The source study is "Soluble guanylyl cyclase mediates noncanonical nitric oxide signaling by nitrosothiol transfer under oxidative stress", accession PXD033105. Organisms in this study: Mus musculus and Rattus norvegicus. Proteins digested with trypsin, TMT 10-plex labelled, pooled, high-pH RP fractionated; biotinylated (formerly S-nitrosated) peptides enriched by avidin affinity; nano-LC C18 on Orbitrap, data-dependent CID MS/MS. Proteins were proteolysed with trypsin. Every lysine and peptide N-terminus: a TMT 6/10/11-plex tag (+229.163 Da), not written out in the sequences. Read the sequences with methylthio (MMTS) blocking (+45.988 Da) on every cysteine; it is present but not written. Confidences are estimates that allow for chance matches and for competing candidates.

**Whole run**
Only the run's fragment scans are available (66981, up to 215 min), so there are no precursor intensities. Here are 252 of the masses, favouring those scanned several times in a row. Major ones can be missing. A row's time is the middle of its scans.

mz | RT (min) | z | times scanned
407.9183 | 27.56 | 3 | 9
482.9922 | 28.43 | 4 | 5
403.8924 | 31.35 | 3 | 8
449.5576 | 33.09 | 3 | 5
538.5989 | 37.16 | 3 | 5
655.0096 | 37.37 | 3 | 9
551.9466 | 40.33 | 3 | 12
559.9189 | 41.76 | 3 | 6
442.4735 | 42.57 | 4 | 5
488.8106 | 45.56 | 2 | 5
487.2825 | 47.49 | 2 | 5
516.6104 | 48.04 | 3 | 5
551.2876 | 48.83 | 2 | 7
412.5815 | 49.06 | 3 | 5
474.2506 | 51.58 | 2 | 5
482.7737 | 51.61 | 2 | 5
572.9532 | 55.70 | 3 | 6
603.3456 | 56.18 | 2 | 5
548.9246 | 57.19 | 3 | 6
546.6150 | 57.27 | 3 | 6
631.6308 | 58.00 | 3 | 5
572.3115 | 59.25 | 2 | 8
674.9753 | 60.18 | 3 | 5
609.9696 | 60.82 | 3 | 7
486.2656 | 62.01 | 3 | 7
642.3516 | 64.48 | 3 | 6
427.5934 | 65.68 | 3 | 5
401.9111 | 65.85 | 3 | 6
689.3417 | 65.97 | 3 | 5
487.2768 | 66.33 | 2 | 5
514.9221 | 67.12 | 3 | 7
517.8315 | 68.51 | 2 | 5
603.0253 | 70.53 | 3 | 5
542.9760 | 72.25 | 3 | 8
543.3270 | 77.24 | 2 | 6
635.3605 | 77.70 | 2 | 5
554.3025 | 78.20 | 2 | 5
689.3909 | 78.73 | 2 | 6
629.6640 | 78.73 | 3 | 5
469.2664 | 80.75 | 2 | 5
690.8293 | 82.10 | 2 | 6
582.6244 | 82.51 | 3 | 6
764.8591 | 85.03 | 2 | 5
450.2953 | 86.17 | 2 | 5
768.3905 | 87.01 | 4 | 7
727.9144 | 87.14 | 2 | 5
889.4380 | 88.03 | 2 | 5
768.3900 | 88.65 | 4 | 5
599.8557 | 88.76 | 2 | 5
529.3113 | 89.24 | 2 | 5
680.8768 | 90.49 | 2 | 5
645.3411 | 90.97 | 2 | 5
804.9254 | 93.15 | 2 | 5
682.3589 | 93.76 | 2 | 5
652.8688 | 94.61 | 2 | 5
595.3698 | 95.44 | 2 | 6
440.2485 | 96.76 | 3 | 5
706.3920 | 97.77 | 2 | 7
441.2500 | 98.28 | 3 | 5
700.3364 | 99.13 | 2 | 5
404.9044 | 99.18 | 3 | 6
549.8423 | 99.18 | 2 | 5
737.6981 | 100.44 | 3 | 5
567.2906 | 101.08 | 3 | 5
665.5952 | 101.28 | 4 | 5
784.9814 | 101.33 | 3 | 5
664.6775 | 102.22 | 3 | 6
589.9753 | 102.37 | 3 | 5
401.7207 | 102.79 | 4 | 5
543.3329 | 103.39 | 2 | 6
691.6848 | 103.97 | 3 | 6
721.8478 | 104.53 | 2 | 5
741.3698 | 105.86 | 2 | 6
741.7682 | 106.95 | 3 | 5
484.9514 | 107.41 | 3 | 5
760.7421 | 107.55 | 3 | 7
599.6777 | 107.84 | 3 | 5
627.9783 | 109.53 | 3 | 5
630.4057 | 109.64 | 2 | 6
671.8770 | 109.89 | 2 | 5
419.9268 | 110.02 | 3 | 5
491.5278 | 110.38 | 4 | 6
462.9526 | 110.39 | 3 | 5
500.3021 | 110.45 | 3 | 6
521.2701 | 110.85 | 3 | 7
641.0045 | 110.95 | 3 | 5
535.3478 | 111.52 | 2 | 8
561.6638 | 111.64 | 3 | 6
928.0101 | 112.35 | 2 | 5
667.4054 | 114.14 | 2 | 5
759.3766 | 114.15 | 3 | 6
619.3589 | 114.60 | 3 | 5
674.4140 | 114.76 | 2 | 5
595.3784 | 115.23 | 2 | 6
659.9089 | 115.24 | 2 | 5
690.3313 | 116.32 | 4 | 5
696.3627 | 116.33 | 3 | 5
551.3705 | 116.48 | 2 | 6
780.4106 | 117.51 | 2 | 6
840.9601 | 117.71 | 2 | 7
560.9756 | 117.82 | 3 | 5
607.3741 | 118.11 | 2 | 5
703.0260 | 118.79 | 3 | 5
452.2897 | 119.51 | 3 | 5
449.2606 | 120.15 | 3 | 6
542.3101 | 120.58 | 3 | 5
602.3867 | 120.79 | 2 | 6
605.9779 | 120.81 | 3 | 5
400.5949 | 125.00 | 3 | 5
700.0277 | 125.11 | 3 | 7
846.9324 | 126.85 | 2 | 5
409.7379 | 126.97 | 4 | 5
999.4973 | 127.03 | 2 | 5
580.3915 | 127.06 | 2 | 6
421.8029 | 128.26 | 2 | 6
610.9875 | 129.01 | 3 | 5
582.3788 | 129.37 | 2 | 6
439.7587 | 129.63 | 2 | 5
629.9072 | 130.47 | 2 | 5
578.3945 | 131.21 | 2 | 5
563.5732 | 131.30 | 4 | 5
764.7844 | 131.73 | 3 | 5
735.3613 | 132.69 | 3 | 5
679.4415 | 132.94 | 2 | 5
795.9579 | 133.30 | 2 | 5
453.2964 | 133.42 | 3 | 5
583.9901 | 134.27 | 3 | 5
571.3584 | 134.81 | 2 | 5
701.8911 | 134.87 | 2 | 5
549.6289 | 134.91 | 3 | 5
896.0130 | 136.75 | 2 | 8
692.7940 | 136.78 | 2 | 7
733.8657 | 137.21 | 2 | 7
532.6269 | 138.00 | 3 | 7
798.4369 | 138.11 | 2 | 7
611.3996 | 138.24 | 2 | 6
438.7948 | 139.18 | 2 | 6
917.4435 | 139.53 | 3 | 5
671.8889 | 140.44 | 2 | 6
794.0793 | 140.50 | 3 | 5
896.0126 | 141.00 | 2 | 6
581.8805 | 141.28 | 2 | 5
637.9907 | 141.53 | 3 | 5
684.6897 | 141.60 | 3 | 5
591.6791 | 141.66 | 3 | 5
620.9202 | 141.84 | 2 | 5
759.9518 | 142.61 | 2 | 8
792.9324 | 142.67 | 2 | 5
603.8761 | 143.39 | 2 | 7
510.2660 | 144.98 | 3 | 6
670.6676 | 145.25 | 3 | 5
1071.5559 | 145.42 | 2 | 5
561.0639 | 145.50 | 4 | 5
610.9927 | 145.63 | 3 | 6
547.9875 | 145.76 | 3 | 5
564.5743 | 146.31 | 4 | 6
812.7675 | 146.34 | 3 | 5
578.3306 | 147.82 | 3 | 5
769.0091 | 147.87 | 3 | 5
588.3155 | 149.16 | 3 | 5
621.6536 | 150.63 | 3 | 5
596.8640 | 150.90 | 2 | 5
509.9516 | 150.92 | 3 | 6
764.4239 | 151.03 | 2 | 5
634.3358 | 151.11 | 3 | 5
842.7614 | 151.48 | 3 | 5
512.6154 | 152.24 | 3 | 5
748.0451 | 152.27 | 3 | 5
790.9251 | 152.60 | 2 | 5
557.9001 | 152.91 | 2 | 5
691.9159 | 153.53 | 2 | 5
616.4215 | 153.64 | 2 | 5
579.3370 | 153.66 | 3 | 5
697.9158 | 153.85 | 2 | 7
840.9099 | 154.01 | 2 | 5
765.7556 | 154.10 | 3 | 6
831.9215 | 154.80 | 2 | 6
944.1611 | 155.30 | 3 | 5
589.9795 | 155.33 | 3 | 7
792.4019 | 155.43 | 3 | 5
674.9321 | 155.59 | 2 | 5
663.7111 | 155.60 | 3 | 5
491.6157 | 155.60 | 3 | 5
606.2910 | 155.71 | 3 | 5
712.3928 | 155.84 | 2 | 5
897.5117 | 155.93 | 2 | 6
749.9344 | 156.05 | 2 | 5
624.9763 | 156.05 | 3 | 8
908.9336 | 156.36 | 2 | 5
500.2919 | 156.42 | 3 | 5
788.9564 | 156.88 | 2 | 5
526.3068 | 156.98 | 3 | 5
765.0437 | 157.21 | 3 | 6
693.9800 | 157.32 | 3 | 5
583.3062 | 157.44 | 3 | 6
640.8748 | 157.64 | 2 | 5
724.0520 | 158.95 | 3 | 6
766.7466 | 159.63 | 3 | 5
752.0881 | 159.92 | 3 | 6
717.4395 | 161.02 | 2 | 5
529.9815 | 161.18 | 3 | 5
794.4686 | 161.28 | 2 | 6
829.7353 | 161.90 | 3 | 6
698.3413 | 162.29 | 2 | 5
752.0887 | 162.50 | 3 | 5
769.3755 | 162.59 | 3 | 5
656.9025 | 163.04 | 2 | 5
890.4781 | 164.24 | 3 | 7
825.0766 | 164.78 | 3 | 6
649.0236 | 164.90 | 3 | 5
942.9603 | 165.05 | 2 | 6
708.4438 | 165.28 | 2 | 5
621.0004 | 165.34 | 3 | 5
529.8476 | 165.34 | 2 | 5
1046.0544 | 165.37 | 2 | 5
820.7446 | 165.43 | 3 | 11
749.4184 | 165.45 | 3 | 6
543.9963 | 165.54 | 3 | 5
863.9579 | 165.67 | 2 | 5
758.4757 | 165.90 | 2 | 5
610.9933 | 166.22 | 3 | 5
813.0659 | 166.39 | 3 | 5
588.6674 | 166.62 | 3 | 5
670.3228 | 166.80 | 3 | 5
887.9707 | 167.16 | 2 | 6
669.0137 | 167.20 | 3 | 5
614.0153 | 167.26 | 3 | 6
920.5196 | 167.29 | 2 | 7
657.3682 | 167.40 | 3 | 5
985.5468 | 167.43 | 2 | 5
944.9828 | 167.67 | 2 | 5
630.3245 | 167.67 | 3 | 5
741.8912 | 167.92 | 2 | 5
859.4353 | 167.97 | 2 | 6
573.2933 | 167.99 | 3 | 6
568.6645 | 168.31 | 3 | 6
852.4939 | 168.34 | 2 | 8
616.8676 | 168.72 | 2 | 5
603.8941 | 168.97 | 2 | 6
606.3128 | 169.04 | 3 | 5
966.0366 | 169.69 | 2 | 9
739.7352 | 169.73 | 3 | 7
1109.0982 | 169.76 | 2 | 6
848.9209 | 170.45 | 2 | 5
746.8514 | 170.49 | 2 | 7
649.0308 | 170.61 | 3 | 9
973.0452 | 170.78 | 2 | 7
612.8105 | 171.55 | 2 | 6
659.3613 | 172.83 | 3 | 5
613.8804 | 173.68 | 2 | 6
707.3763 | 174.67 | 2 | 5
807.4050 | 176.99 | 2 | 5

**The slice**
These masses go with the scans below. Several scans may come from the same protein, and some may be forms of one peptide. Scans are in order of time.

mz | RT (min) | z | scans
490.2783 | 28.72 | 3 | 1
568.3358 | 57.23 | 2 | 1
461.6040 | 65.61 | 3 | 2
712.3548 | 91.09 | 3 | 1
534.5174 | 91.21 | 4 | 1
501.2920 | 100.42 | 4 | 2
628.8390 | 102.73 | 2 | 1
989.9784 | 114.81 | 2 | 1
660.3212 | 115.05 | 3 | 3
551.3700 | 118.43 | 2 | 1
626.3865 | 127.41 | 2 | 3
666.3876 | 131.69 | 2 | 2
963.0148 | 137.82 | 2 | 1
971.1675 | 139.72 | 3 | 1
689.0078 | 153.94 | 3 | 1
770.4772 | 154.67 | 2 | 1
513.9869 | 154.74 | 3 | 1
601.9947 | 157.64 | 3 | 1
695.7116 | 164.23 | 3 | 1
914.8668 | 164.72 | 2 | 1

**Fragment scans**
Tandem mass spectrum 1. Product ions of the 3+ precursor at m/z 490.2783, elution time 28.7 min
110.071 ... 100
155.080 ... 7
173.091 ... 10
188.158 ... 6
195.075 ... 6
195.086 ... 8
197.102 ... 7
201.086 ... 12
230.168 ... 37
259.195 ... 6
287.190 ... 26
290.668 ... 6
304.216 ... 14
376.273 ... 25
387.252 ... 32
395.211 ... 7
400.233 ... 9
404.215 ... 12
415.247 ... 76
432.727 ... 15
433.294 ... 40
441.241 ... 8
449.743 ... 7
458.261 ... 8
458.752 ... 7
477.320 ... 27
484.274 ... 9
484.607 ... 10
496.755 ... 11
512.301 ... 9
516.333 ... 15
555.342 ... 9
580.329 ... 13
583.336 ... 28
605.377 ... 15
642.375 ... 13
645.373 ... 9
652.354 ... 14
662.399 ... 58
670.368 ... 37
Peaks accounted for:
- 110.071: imm. H
- 415.247: b2
- 662.399: y4
- 230.168: whole tag
- 670.368: b5
- 387.252: a2
- 583.336: b4
- 477.320: y2
- 287.190: b1
- 376.273: y1
- 432.727: b7^2
- 605.377: y3
- 652.354: b5-H2O
- 642.375: a5
- 404.215: b6^2
- 496.755: b8^2
- 484.607: p-NH3^3
- 484.274: p-H2O^3
- 645.373: y4-NH3
- 512.301: b3
- 400.233: y5^2
- 555.342: a4
- 195.086: int(HG)
- 395.211: b6-H2O^2
- 259.195: a1
Proposed peptide: GQPASHGQTK, 99%

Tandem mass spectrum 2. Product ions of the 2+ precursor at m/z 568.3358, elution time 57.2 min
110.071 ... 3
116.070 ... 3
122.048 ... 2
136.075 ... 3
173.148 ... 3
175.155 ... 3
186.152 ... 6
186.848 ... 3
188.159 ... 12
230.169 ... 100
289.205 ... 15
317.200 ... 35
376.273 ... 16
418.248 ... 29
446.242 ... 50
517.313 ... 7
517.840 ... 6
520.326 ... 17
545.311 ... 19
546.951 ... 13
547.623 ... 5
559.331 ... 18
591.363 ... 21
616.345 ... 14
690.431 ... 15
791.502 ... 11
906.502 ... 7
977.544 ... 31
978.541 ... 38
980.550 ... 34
Peaks accounted for:
- 230.169: whole tag
- 446.242: b2
- 317.200: b1
- 418.248: a2
- 591.363: y4
- 545.311: b3
- 559.331: p-H2O^2
- 520.326: y3
- 376.273: y1
- 690.431: y5
- 289.205: a1
- 616.345: b4
- 517.313: a3
Proposed peptide: SEVAGSK, 99%

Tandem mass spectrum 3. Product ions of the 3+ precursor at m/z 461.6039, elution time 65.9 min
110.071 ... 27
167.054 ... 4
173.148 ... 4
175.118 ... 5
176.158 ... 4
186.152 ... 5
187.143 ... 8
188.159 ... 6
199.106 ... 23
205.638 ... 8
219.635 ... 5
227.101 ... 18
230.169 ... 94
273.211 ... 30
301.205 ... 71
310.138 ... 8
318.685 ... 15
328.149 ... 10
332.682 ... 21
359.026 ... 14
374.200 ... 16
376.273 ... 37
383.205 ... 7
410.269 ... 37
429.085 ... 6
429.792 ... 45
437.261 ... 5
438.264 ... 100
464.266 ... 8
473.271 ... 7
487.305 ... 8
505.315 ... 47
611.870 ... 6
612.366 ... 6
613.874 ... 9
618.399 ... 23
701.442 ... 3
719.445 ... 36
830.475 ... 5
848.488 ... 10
Peaks accounted for:
- 438.264: b2
- 230.169: whole tag
- 301.205: b1
- 505.315: y2
- 410.269: a2
- 376.273: y1
- 719.445: y4
- 273.211: a1
- 110.071: imm. H
- 199.106: int(PE-CO)
- 618.399: y3
- 332.682: b4^2
- 227.101: int(PE)
- 374.200: b5-H2O^2
- 848.488: y5
- 328.149: int(PET)
- 464.266: y6-H2O^2
- 310.138: int(PET-H2O)
- 487.305: y2-H2O
- 473.271: y6^2
- 383.205: b5^2
- 219.635: b2^2
- 830.475: y5-H2O
- 701.442: y4-H2O
Proposed peptide: AHPETLEK, 99%

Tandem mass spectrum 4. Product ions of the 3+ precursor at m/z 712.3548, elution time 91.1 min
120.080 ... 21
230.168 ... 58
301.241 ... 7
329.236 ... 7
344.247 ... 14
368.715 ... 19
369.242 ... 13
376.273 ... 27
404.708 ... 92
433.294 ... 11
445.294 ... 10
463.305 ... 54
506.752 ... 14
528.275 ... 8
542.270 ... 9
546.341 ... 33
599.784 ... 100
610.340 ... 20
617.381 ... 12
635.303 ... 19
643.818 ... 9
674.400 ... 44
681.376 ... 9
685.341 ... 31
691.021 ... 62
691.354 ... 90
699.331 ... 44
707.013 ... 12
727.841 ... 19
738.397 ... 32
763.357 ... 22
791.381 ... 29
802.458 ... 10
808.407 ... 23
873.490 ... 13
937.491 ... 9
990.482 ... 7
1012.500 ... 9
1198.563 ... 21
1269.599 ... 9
Peaks accounted for:
- 599.784: b9^2
- 404.708: b5^2
- 691.354: p-CH4SO^3 iso1
- 691.021: p-CH4SO^3
- 230.168: whole tag
- 463.305: y2
- 674.400: y5-CH4SO
- 699.331: b11^2
- 546.341: y3-CH4SO
- 738.397: y5
- 791.381: b5-NH3
- 376.273: y1
- 808.407: b5
- 763.357: b13^2
- 120.080: imm. F
- 1198.563: b9
- 610.340: y3
- 727.841: b12^2
- 635.303: b10^2
- 506.752: b7^2
- 873.490: y7-CH4SO
- 617.381: y4-CH4SO
- 445.294: y2-H2O
- 802.458: y6-CH4SO
- 937.491: y7
- 542.270: b8^2
- 1269.599: b10
- 681.376: y4
- 1012.500: b7
Proposed peptide: RYSGDFGADAQGAM[Oxidation]SK, 99%

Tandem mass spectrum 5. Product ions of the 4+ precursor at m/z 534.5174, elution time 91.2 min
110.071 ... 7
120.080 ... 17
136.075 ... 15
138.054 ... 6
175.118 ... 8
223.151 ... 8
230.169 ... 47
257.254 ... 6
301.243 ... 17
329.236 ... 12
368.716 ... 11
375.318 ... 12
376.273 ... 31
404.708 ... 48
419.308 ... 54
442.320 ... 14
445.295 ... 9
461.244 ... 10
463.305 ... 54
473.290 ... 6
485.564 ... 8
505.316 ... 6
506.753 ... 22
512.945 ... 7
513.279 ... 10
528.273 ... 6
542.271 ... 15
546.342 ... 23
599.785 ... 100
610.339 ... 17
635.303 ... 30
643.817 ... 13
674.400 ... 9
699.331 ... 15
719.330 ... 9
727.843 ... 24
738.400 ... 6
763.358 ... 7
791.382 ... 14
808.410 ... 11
The same neutral mass as scan 4, at another charge and at about the same time. Shared peaks include that scan's b10^2, b11^2, b12^2, b13^2, y1, y2, y3 and y5.
Peaks accounted for:
- 599.785: b9^2
- 463.305: y2
- 404.708: b5^2
- 230.169: whole tag
- 376.273: y1
- 635.303: b10^2
- 727.843: b12^2
- 546.342: y3-CH4SO
- 506.753: b7^2
- 610.339: y3
- 120.080: imm. F
- 136.075: imm. Y
- 699.331: b11^2
- 542.271: b8^2
- 791.382: b5-NH3
- 808.410: b5
- 674.400: y5-CH4SO
- 445.295: y2-H2O
- 719.330: b12-NH3^2
- 223.151: y2-H2O^2
- 763.358: b13^2
- 738.400: y5
Proposed peptide: RYSGDFGADAQGAM[Oxidation]SK, 99%

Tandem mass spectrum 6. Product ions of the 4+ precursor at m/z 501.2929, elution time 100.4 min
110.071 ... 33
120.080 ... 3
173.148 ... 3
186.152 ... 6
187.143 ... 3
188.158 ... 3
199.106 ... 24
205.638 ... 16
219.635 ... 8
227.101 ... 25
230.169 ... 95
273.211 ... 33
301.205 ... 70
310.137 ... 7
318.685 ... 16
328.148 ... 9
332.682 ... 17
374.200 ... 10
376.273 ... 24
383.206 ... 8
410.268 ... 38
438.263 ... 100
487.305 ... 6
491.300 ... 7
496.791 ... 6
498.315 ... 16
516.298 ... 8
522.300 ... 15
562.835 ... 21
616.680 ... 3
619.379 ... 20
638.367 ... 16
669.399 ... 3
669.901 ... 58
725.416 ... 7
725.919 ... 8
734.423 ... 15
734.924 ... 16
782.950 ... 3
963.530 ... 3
Relative to scan 3, this peptide measures about 619.35 Da heavier. The peaks in common include that scan's b1, b2, b2^2, b4^2, b5^2 and y1. Moved by the same mass, divided by the ion's charge: scan 3's y6^2 to 782.950 (y9^2 here).
Peaks accounted for:
- 438.263: b2
- 230.169: whole tag
- 301.205: b1
- 669.901: y7^2
- 410.268: a2
- 110.071: imm. H
- 273.211: a1
- 227.101: int(PE)
- 199.106: int(PE-CO)
- 376.273: y1
- 562.835: y5^2
- 619.379: y6^2
- 332.682: b4^2
- 638.367: y3
- 498.315: y4^2
- 734.924: y8^2 iso1
- 522.300: y9^3
- 734.423: y8^2
- 374.200: b5-H2O^2
- 328.148: int(PET)
- 383.206: b5^2
- 725.919: y8-H2O^2 iso1
- 219.635: b2^2
- 310.137: int(PET-H2O)
- 491.300: y2
- 725.416: y8-H2O^2
- 487.305: int(EK)
- 496.791: p-H2O^4
- 782.950: y9^2
- 120.080: imm. F
Proposed peptide: AHPETLEKFDK, 99%

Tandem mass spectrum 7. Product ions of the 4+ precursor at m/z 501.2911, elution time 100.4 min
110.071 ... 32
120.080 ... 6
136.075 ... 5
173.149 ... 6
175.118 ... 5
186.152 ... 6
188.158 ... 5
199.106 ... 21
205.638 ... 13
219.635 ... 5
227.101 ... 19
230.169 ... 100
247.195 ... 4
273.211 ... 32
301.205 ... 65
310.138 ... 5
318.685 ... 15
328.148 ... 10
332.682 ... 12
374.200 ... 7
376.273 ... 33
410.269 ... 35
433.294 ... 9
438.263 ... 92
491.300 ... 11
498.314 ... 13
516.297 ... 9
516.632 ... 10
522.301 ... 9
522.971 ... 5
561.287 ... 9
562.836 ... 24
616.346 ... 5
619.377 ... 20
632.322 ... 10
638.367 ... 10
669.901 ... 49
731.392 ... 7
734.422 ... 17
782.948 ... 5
Same precursor as scan 6 and at about the same time. Shared peaks include that scan's y3, y4^2, y5^2, y6^2, y7^2, y8^2, y9^2 and y9^3.
Peaks accounted for:
- 230.169: whole tag
- 438.263: b2
- 301.205: b1
- 669.901: y7^2
- 410.269: a2
- 376.273: y1
- 110.071: imm. H
- 273.211: a1
- 562.836: y5^2
- 199.106: int(PE-CO)
- 619.377: y6^2
- 227.101: int(PE)
- 734.422: y8^2
- 498.314: y4^2
- 332.682: b4^2
- 491.300: y2
- 638.367: y3
- 328.148: int(PET)
- 522.301: y9^3
- 374.200: b5-H2O^2
- 120.080: imm. F
- 782.948: y9^2
- 310.138: int(PET-H2O)
- 219.635: b2^2
Proposed peptide: AHPETLEKFDK, 99%

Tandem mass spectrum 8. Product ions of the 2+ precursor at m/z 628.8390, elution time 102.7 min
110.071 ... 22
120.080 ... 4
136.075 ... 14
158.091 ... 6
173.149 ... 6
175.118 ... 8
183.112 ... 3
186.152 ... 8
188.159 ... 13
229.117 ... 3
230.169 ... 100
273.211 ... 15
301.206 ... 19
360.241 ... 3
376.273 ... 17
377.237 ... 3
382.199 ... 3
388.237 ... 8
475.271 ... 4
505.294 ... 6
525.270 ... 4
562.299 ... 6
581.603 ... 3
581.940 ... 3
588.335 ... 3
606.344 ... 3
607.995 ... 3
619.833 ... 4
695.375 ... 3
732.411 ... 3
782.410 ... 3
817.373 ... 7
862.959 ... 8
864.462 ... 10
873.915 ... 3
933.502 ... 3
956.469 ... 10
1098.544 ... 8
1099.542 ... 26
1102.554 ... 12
Peaks accounted for:
- 230.169: whole tag
- 301.206: b1
- 376.273: y1
- 273.211: a1
- 956.469: y7
- 388.237: b2
- 562.299: b4
- 525.270: y2
- 475.271: b3
- 619.833: p-H2O^2
- 360.241: a2
- 732.411: b6
- 695.375: y4
- 782.410: y5
Proposed peptide: ASSSGLCK, 99%

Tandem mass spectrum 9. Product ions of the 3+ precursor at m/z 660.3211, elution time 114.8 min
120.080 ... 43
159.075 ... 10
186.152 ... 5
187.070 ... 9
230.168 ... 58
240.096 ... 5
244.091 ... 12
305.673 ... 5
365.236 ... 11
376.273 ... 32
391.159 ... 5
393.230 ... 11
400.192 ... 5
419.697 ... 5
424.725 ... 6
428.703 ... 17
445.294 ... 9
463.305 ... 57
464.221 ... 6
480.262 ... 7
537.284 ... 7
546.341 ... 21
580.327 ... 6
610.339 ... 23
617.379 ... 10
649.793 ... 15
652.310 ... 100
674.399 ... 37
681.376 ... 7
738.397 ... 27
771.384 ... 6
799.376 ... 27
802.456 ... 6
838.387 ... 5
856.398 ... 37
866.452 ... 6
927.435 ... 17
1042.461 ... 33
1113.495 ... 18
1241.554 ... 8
Relative to scan 5, this peptide measures about 156.10 Da lighter. Shared peaks include that scan's y1, y2, y3 and y5. Shifted by that mass: scan 5's b5 to 652.310 (b4 here).
Peaks accounted for:
- 652.310: b4
- 230.168: whole tag
- 463.305: y2
- 120.080: imm. F
- 856.398: b6
- 674.399: y5-CH4SO
- 1042.461: b8
- 376.273: y1
- 738.397: y5
- 799.376: b5
- 610.339: y3
- 546.341: y3-CH4SO
- 1113.495: b9
- 927.435: b7
- 244.091: int(GAD)
- 365.236: a1
- 393.230: b1
- 617.379: y4-CH4SO
- 159.075: int(AD-CO)
- 187.070: int(AD)
- 445.294: y2-H2O
- 1241.554: b10
- 681.376: y4
- 537.284: b3
- 480.262: b2
- 802.456: y6-CH4SO
- 866.452: y6
- 424.725: y6-H2O^2
- 771.384: a5
- 391.159: int(DFGA)
- 305.673: y3^2
- 838.387: b6-H2O
Proposed peptide: YSGDFGADAQGAM[Oxidation]SK, 99%

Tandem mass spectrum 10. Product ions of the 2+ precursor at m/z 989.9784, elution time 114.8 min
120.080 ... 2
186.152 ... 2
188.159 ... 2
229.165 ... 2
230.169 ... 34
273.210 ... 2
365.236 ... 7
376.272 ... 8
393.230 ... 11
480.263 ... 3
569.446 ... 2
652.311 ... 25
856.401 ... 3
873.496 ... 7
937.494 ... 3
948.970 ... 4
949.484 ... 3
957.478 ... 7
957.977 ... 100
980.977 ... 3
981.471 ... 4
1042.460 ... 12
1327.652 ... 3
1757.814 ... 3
The same neutral mass as scan 9, at another charge and at about the same time. The peaks in common include scan 9's b1, b2, b4, b6, b8 and y1.
Peaks accounted for:
- 957.977: p-CH4SO^2
- 230.169: whole tag
- 652.311: b4
- 1042.460: b8
- 393.230: b1
- 376.272: y1
- 365.236: a1
- 873.496: y7-CH4SO
- 981.471: p-NH3^2
- 1327.652: y11
- 937.494: y7
- 480.263: b2
- 856.401: b6
- 980.977: p-H2O^2
- 120.080: imm. F
Proposed peptide: YSGDFGADAQGAM[Oxidation]SK, 90%

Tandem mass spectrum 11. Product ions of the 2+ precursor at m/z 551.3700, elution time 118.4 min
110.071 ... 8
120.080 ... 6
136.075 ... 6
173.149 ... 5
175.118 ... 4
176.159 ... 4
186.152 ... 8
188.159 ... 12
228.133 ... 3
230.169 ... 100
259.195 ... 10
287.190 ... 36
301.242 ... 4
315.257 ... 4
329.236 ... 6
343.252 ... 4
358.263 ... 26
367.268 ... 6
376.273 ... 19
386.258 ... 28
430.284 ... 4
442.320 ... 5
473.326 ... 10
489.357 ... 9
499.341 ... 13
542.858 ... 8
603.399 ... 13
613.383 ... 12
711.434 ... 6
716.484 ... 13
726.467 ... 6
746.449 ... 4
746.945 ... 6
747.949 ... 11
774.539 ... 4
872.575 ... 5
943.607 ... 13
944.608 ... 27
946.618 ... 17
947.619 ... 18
Peaks accounted for:
- 230.169: whole tag
- 287.190: b1
- 358.263: y1-H2O
- 376.273: y1
- 603.399: y4
- 499.341: b3
- 613.383: b5
- 259.195: a1
- 489.357: y2
- 542.858: p-NH3^2
- 726.467: b6
- 228.133: int(GGL)
Proposed peptide: GLVGGLK, 60% or GVLGGLK, 30%

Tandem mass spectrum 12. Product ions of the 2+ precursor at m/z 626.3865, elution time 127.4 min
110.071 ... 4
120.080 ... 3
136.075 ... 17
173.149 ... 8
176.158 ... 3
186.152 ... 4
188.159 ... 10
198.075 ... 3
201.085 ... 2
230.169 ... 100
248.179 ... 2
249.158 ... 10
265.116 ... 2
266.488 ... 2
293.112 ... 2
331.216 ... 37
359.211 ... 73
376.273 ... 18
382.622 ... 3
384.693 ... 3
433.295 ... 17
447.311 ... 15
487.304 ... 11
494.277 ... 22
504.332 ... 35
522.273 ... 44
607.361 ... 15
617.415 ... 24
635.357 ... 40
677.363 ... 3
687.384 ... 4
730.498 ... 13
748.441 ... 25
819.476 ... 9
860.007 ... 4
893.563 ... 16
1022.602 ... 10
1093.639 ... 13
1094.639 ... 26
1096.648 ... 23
Peaks accounted for:
- 230.169: whole tag
- 359.211: b1
- 522.273: b2
- 635.357: b3
- 331.216: a1
- 504.332: y3
- 748.441: b4
- 617.415: y4
- 494.277: a2
- 376.273: y1
- 136.075: imm. Y
- 433.295: y2
- 893.563: y6
- 607.361: a3
- 730.498: y5
- 487.304: y3-NH3
- 819.476: b5
Proposed peptide: EYLIAGK, 99%

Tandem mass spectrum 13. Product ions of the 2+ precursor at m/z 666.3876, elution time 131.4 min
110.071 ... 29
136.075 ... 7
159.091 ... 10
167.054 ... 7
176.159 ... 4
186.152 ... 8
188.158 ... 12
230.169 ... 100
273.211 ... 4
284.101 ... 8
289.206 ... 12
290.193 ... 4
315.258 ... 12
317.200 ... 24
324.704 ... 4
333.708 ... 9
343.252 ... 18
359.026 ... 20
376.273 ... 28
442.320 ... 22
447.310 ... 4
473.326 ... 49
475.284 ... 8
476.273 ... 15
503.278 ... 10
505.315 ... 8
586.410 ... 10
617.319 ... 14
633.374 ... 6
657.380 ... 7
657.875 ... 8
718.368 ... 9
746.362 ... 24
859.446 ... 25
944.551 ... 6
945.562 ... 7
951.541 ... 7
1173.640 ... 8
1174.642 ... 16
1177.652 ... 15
Peaks accounted for:
- 230.169: whole tag
- 473.326: y2
- 376.273: y1
- 859.446: b5
- 317.200: b1
- 746.362: b4
- 617.319: b3
- 289.206: a1
- 159.091: imm. W
- 586.410: y3
- 503.278: b2
- 718.368: a4
- 657.875: p-NH3^2
- 475.284: a2
- 657.380: p-H2O^2
Proposed peptide: SWNELPK, 99%

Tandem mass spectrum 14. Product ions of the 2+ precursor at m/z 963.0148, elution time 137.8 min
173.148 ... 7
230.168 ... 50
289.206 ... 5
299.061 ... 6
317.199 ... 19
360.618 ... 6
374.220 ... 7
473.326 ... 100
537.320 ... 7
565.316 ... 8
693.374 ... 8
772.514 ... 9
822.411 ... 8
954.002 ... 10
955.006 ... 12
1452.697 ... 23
Peaks accounted for:
- 473.326: y2
- 230.168: whole tag
- 1452.697: b11
- 317.199: b1
- 954.002: p-H2O^2
- 772.514: y5
- 693.374: b4
- 565.316: b3
- 822.411: b5
- 537.320: a3
- 289.206: a1
Proposed peptide: STFQESEDSIVPK, 99%

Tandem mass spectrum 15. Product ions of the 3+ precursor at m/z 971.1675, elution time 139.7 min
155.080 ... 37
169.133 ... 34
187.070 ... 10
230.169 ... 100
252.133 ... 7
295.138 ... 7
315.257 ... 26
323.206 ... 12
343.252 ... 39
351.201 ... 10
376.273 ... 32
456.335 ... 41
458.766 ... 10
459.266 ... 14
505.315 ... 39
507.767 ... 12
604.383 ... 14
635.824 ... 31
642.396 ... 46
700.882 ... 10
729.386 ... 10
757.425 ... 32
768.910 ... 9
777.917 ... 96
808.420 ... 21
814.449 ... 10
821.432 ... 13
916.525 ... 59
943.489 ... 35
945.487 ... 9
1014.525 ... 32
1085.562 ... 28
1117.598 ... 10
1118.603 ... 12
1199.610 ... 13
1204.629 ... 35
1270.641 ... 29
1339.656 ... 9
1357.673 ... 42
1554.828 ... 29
Peaks accounted for:
- 230.169: whole tag
- 777.917: y14^2
- 916.525: y6
- 642.396: b4
- 1357.673: b12
- 456.335: b2
- 505.315: y2
- 343.252: b1
- 155.080: int(PG)
- 943.489: b7
- 1204.629: y10
- 757.425: b5
- 1014.525: b8
- 376.273: y1
- 1554.828: y14
- 1270.641: b11
- 1085.562: b9
- 315.257: a1
- 604.383: y3
- 821.432: y15^2
- 1199.610: b10
- 1118.603: y9 iso1
- 814.449: b6
- 351.201: int(PGPV)
- 700.882: y12^2
- 458.766: y6^2
- 1117.598: y9
- 187.070: int(AD)
- 729.386: y13^2
- 1339.656: b12-H2O
- 768.910: y14-H2O^2
- 252.133: int(PGP)
Proposed peptide: IIADDGEAANASPGPVSGGSPSQVEK, 99%

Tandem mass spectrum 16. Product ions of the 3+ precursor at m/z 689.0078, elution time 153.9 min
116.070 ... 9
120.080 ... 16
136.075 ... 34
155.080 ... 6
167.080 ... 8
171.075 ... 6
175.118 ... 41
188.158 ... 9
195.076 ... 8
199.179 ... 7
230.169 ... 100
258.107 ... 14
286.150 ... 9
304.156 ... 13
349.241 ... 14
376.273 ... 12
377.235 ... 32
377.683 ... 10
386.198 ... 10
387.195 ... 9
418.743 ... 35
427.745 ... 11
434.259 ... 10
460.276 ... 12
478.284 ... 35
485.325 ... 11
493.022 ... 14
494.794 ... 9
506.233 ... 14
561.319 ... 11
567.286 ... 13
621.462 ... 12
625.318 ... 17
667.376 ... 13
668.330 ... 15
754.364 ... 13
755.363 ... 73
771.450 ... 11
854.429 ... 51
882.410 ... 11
Peaks accounted for:
- 230.169: whole tag
- 755.363: y6
- 854.429: y7
- 175.118: y1
- 478.284: b2
- 136.075: imm. Y
- 377.235: b1
- 625.318: b3
- 120.080: imm. F
- 668.330: y5
- 258.107: int(EQ)
- 349.241: a1
- 754.364: b4
- 567.286: y4
- 460.276: b2-H2O
- 882.410: b5
- 561.319: b3-CH4SO
- 387.195: y3-NH3
- 286.150: y2-NH3
Proposed peptide: FTM[Oxidation]EQESLVSTYTQR, 99%

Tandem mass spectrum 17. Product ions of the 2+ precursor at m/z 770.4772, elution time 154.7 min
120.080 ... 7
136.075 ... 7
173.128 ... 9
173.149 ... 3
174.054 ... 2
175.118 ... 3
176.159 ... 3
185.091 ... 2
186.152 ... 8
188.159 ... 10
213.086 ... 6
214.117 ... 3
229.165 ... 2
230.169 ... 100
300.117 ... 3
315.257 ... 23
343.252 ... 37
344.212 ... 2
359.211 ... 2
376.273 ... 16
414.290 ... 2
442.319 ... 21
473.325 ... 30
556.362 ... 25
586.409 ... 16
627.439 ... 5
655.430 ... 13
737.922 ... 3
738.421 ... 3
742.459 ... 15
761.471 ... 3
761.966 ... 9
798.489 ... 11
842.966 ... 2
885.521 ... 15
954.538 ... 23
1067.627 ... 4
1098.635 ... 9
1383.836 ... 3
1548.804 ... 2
Peaks accounted for:
- 230.169: whole tag
- 343.252: b1
- 473.325: y2
- 556.362: b3
- 315.257: a1
- 954.538: b7
- 442.319: b2
- 586.409: y3
- 376.273: y1
- 885.521: y6
- 742.459: b5
- 655.430: b4
- 798.489: y5
- 1098.635: y8
- 761.966: p-NH3^2
- 213.086: int(PD)
- 627.439: a4
- 1067.627: b8
- 300.117: int(SPD)
- 214.117: int(VN)
- 761.471: p-H2O^2
- 185.091: int(SP)
Proposed peptide: LVNVSPDLPK, 99%

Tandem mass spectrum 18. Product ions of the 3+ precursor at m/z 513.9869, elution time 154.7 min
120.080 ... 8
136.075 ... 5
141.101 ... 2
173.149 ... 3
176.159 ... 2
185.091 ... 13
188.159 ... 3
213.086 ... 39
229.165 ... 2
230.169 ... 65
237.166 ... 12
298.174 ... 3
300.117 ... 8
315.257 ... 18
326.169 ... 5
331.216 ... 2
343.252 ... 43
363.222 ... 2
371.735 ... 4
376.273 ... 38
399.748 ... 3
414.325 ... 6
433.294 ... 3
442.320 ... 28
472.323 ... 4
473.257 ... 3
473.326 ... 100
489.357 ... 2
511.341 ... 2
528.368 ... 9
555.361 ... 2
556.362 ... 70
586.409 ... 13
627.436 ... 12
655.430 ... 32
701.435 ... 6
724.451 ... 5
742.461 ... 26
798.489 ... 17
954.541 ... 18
The same neutral mass as scan 17, in a different charge state and at about the same time. Recurring here: scan 17's b3, b4, b5, b7, y1, y2, y3 and y5.
Peaks accounted for:
- 473.326: y2
- 556.362: b3
- 230.169: whole tag
- 343.252: b1
- 213.086: int(PD)
- 376.273: y1
- 655.430: b4
- 442.320: b2
- 742.461: b5
- 315.257: a1
- 954.541: b7
- 798.489: y5
- 185.091: int(SP)
- 586.409: y3
- 237.166: y2^2
- 627.436: a4
- 528.368: a3
- 300.117: int(SPD)
- 414.325: a2
- 701.435: y4
- 326.169: int(PDL)
- 724.451: b5-H2O
- 399.748: y5^2
Proposed peptide: LVNVSPDLPK, 99%

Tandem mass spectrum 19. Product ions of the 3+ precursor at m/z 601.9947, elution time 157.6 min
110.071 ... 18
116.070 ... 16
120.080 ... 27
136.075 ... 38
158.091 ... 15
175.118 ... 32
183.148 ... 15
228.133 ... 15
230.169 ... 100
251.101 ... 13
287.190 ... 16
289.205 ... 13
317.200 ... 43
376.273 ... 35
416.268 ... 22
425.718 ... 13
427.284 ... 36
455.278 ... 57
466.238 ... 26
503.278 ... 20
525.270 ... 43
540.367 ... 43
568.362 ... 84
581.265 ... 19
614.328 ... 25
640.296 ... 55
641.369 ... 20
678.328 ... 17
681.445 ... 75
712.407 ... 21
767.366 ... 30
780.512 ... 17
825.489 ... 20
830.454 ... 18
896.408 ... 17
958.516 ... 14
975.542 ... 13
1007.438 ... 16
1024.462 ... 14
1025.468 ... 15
Peaks accounted for:
- 230.169: whole tag
- 568.362: b4
- 681.445: b5
- 455.278: b3
- 540.367: a4
- 136.075: imm. Y
- 427.284: a3
- 175.118: y1
- 767.366: y6
- 466.238: y3
- 581.265: y4
- 780.512: b6
- 896.408: y7
- 287.190: b1
- 1007.438: y8-NH3
- 158.091: y1-NH3
- 1025.468: y8 iso1
- 228.133: int(VQ)
- 1024.462: y8
Proposed peptide: GPALLVQESVDYQR, 99%

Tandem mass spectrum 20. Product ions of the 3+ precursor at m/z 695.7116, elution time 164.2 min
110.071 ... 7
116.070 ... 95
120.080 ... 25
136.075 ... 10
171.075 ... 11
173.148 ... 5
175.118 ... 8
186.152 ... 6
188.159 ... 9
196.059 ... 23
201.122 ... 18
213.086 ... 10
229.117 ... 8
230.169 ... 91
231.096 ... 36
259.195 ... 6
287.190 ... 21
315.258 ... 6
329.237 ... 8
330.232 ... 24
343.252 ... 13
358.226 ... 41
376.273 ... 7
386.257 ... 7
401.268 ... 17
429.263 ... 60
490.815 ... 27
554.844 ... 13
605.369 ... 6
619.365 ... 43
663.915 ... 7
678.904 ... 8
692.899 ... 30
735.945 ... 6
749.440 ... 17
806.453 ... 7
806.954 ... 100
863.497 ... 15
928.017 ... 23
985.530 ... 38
Peaks accounted for:
- 806.954: b11^2
- 116.070: y1
- 230.169: whole tag
- 429.263: b3
- 619.365: b8^2
- 358.226: b2
- 985.530: b14^2
- 231.096: y2
- 692.899: b9^2
- 490.815: b6^2
- 120.080: imm. F
- 330.232: a2
- 928.017: b13^2
- 287.190: b1
- 201.122: int(LD-CO)
- 749.440: b10^2
- 401.268: a3
- 863.497: b12^2
- 554.844: b7^2
- 213.086: y2-H2O
- 229.117: int(LD)
- 259.195: a1
Proposed peptide: GAAPPKQEFLDIEDP, 99%

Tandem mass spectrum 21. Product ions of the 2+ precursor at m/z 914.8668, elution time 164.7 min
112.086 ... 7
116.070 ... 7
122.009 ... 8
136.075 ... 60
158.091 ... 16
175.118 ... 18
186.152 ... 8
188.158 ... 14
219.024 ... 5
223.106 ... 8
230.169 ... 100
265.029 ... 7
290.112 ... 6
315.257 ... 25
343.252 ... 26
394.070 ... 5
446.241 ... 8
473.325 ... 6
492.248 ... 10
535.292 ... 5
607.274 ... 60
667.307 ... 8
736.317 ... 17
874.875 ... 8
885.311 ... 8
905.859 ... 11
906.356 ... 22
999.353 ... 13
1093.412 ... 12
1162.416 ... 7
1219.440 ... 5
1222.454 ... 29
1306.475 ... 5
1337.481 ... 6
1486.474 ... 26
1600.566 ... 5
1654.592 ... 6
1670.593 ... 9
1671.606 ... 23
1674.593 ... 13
Peaks accounted for:
- 230.169: whole tag
- 136.075: imm. Y
- 607.274: b3
- 1222.454: y10
- 343.252: b1
- 1486.474: y12
- 315.257: a1
- 906.356: p-NH3^2
- 175.118: y1
- 736.317: b4
- 158.091: y1-NH3
- 999.353: b6
- 1093.412: y9
- 905.859: p-H2O^2
- 492.248: b2
- 667.307: y6
- 885.311: b5
- 1162.416: b7
- 265.029: int(CD)
- 112.086: imm. R-NH3
- 1337.481: y11
- 1306.475: b9
- 1219.440: b8
- 394.070: int(CDE)
Proposed peptide: ICDECNYGSYQGR, 99%

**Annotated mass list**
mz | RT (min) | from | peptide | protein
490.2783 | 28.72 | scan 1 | GQPASHGQTK | Mrpl3
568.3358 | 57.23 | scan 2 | SEVAGSK | Sphkap
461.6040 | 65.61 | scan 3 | AHPETLEK | Mb
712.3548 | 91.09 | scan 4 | RYSGDFGADAQGAM[Oxidation]SK | Mb
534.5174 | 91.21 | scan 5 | RYSGDFGADAQGAM[Oxidation]SK | Mb
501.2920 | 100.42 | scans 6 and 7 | AHPETLEKFDK | Mb
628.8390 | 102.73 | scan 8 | ASSSGLCK | Sphkap
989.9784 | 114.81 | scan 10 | YSGDFGADAQGAM[Oxidation]SK | Mb
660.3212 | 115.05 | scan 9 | YSGDFGADAQGAM[Oxidation]SK | Mb
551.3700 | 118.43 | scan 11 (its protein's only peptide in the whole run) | GLVGGLK (uncertain) | Plcxd2, if the peptide is right (rests on one peptide)
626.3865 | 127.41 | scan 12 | EYLIAGK | Timp2
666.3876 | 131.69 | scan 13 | SWNELPK | Sphkap
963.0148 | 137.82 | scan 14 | STFQESEDSIVPK | Sphkap
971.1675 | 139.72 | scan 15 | IIADDGEAANASPGPVSGGSPSQVEK | Sphkap
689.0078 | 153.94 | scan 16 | FTM[Oxidation]EQESLVSTYTQR | Sphkap
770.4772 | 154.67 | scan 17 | LVNVSPDLPK | Sphkap
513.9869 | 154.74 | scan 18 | LVNVSPDLPK | Sphkap
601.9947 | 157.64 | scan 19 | GPALLVQESVDYQR | Sphkap
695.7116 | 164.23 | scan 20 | GAAPPKQEFLDIEDP | Timp2
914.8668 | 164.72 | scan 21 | ICDECNYGSYQGR | Phf5a

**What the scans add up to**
- Scans 2, 8, 13, 14, 15, 16, 17, 18 and 19: 8 peptides of A-kinase anchor protein SPHKAP (Sphkap, P0C6C0, Rattus norvegicus). These scans cover residues 102-111, 308-314, 435-441, 511-525, 851-863, 1261-1268, 1304-1329 and 1342-1355 of its 1683 residues.
- Scans 3, 4, 5, 6, 7, 9 and 10: 4 peptides of Myoglobin (Mb, Q9QZ76, Rattus norvegicus). These scans cover residues 36-46 and 119-134 of its 154 residues.
- Scans 12 and 20: 2 peptides of Metalloproteinase inhibitor 2 (Timp2, P30121, Rattus norvegicus). These scans cover residues 109-115 and 206-220 of its 220 residues.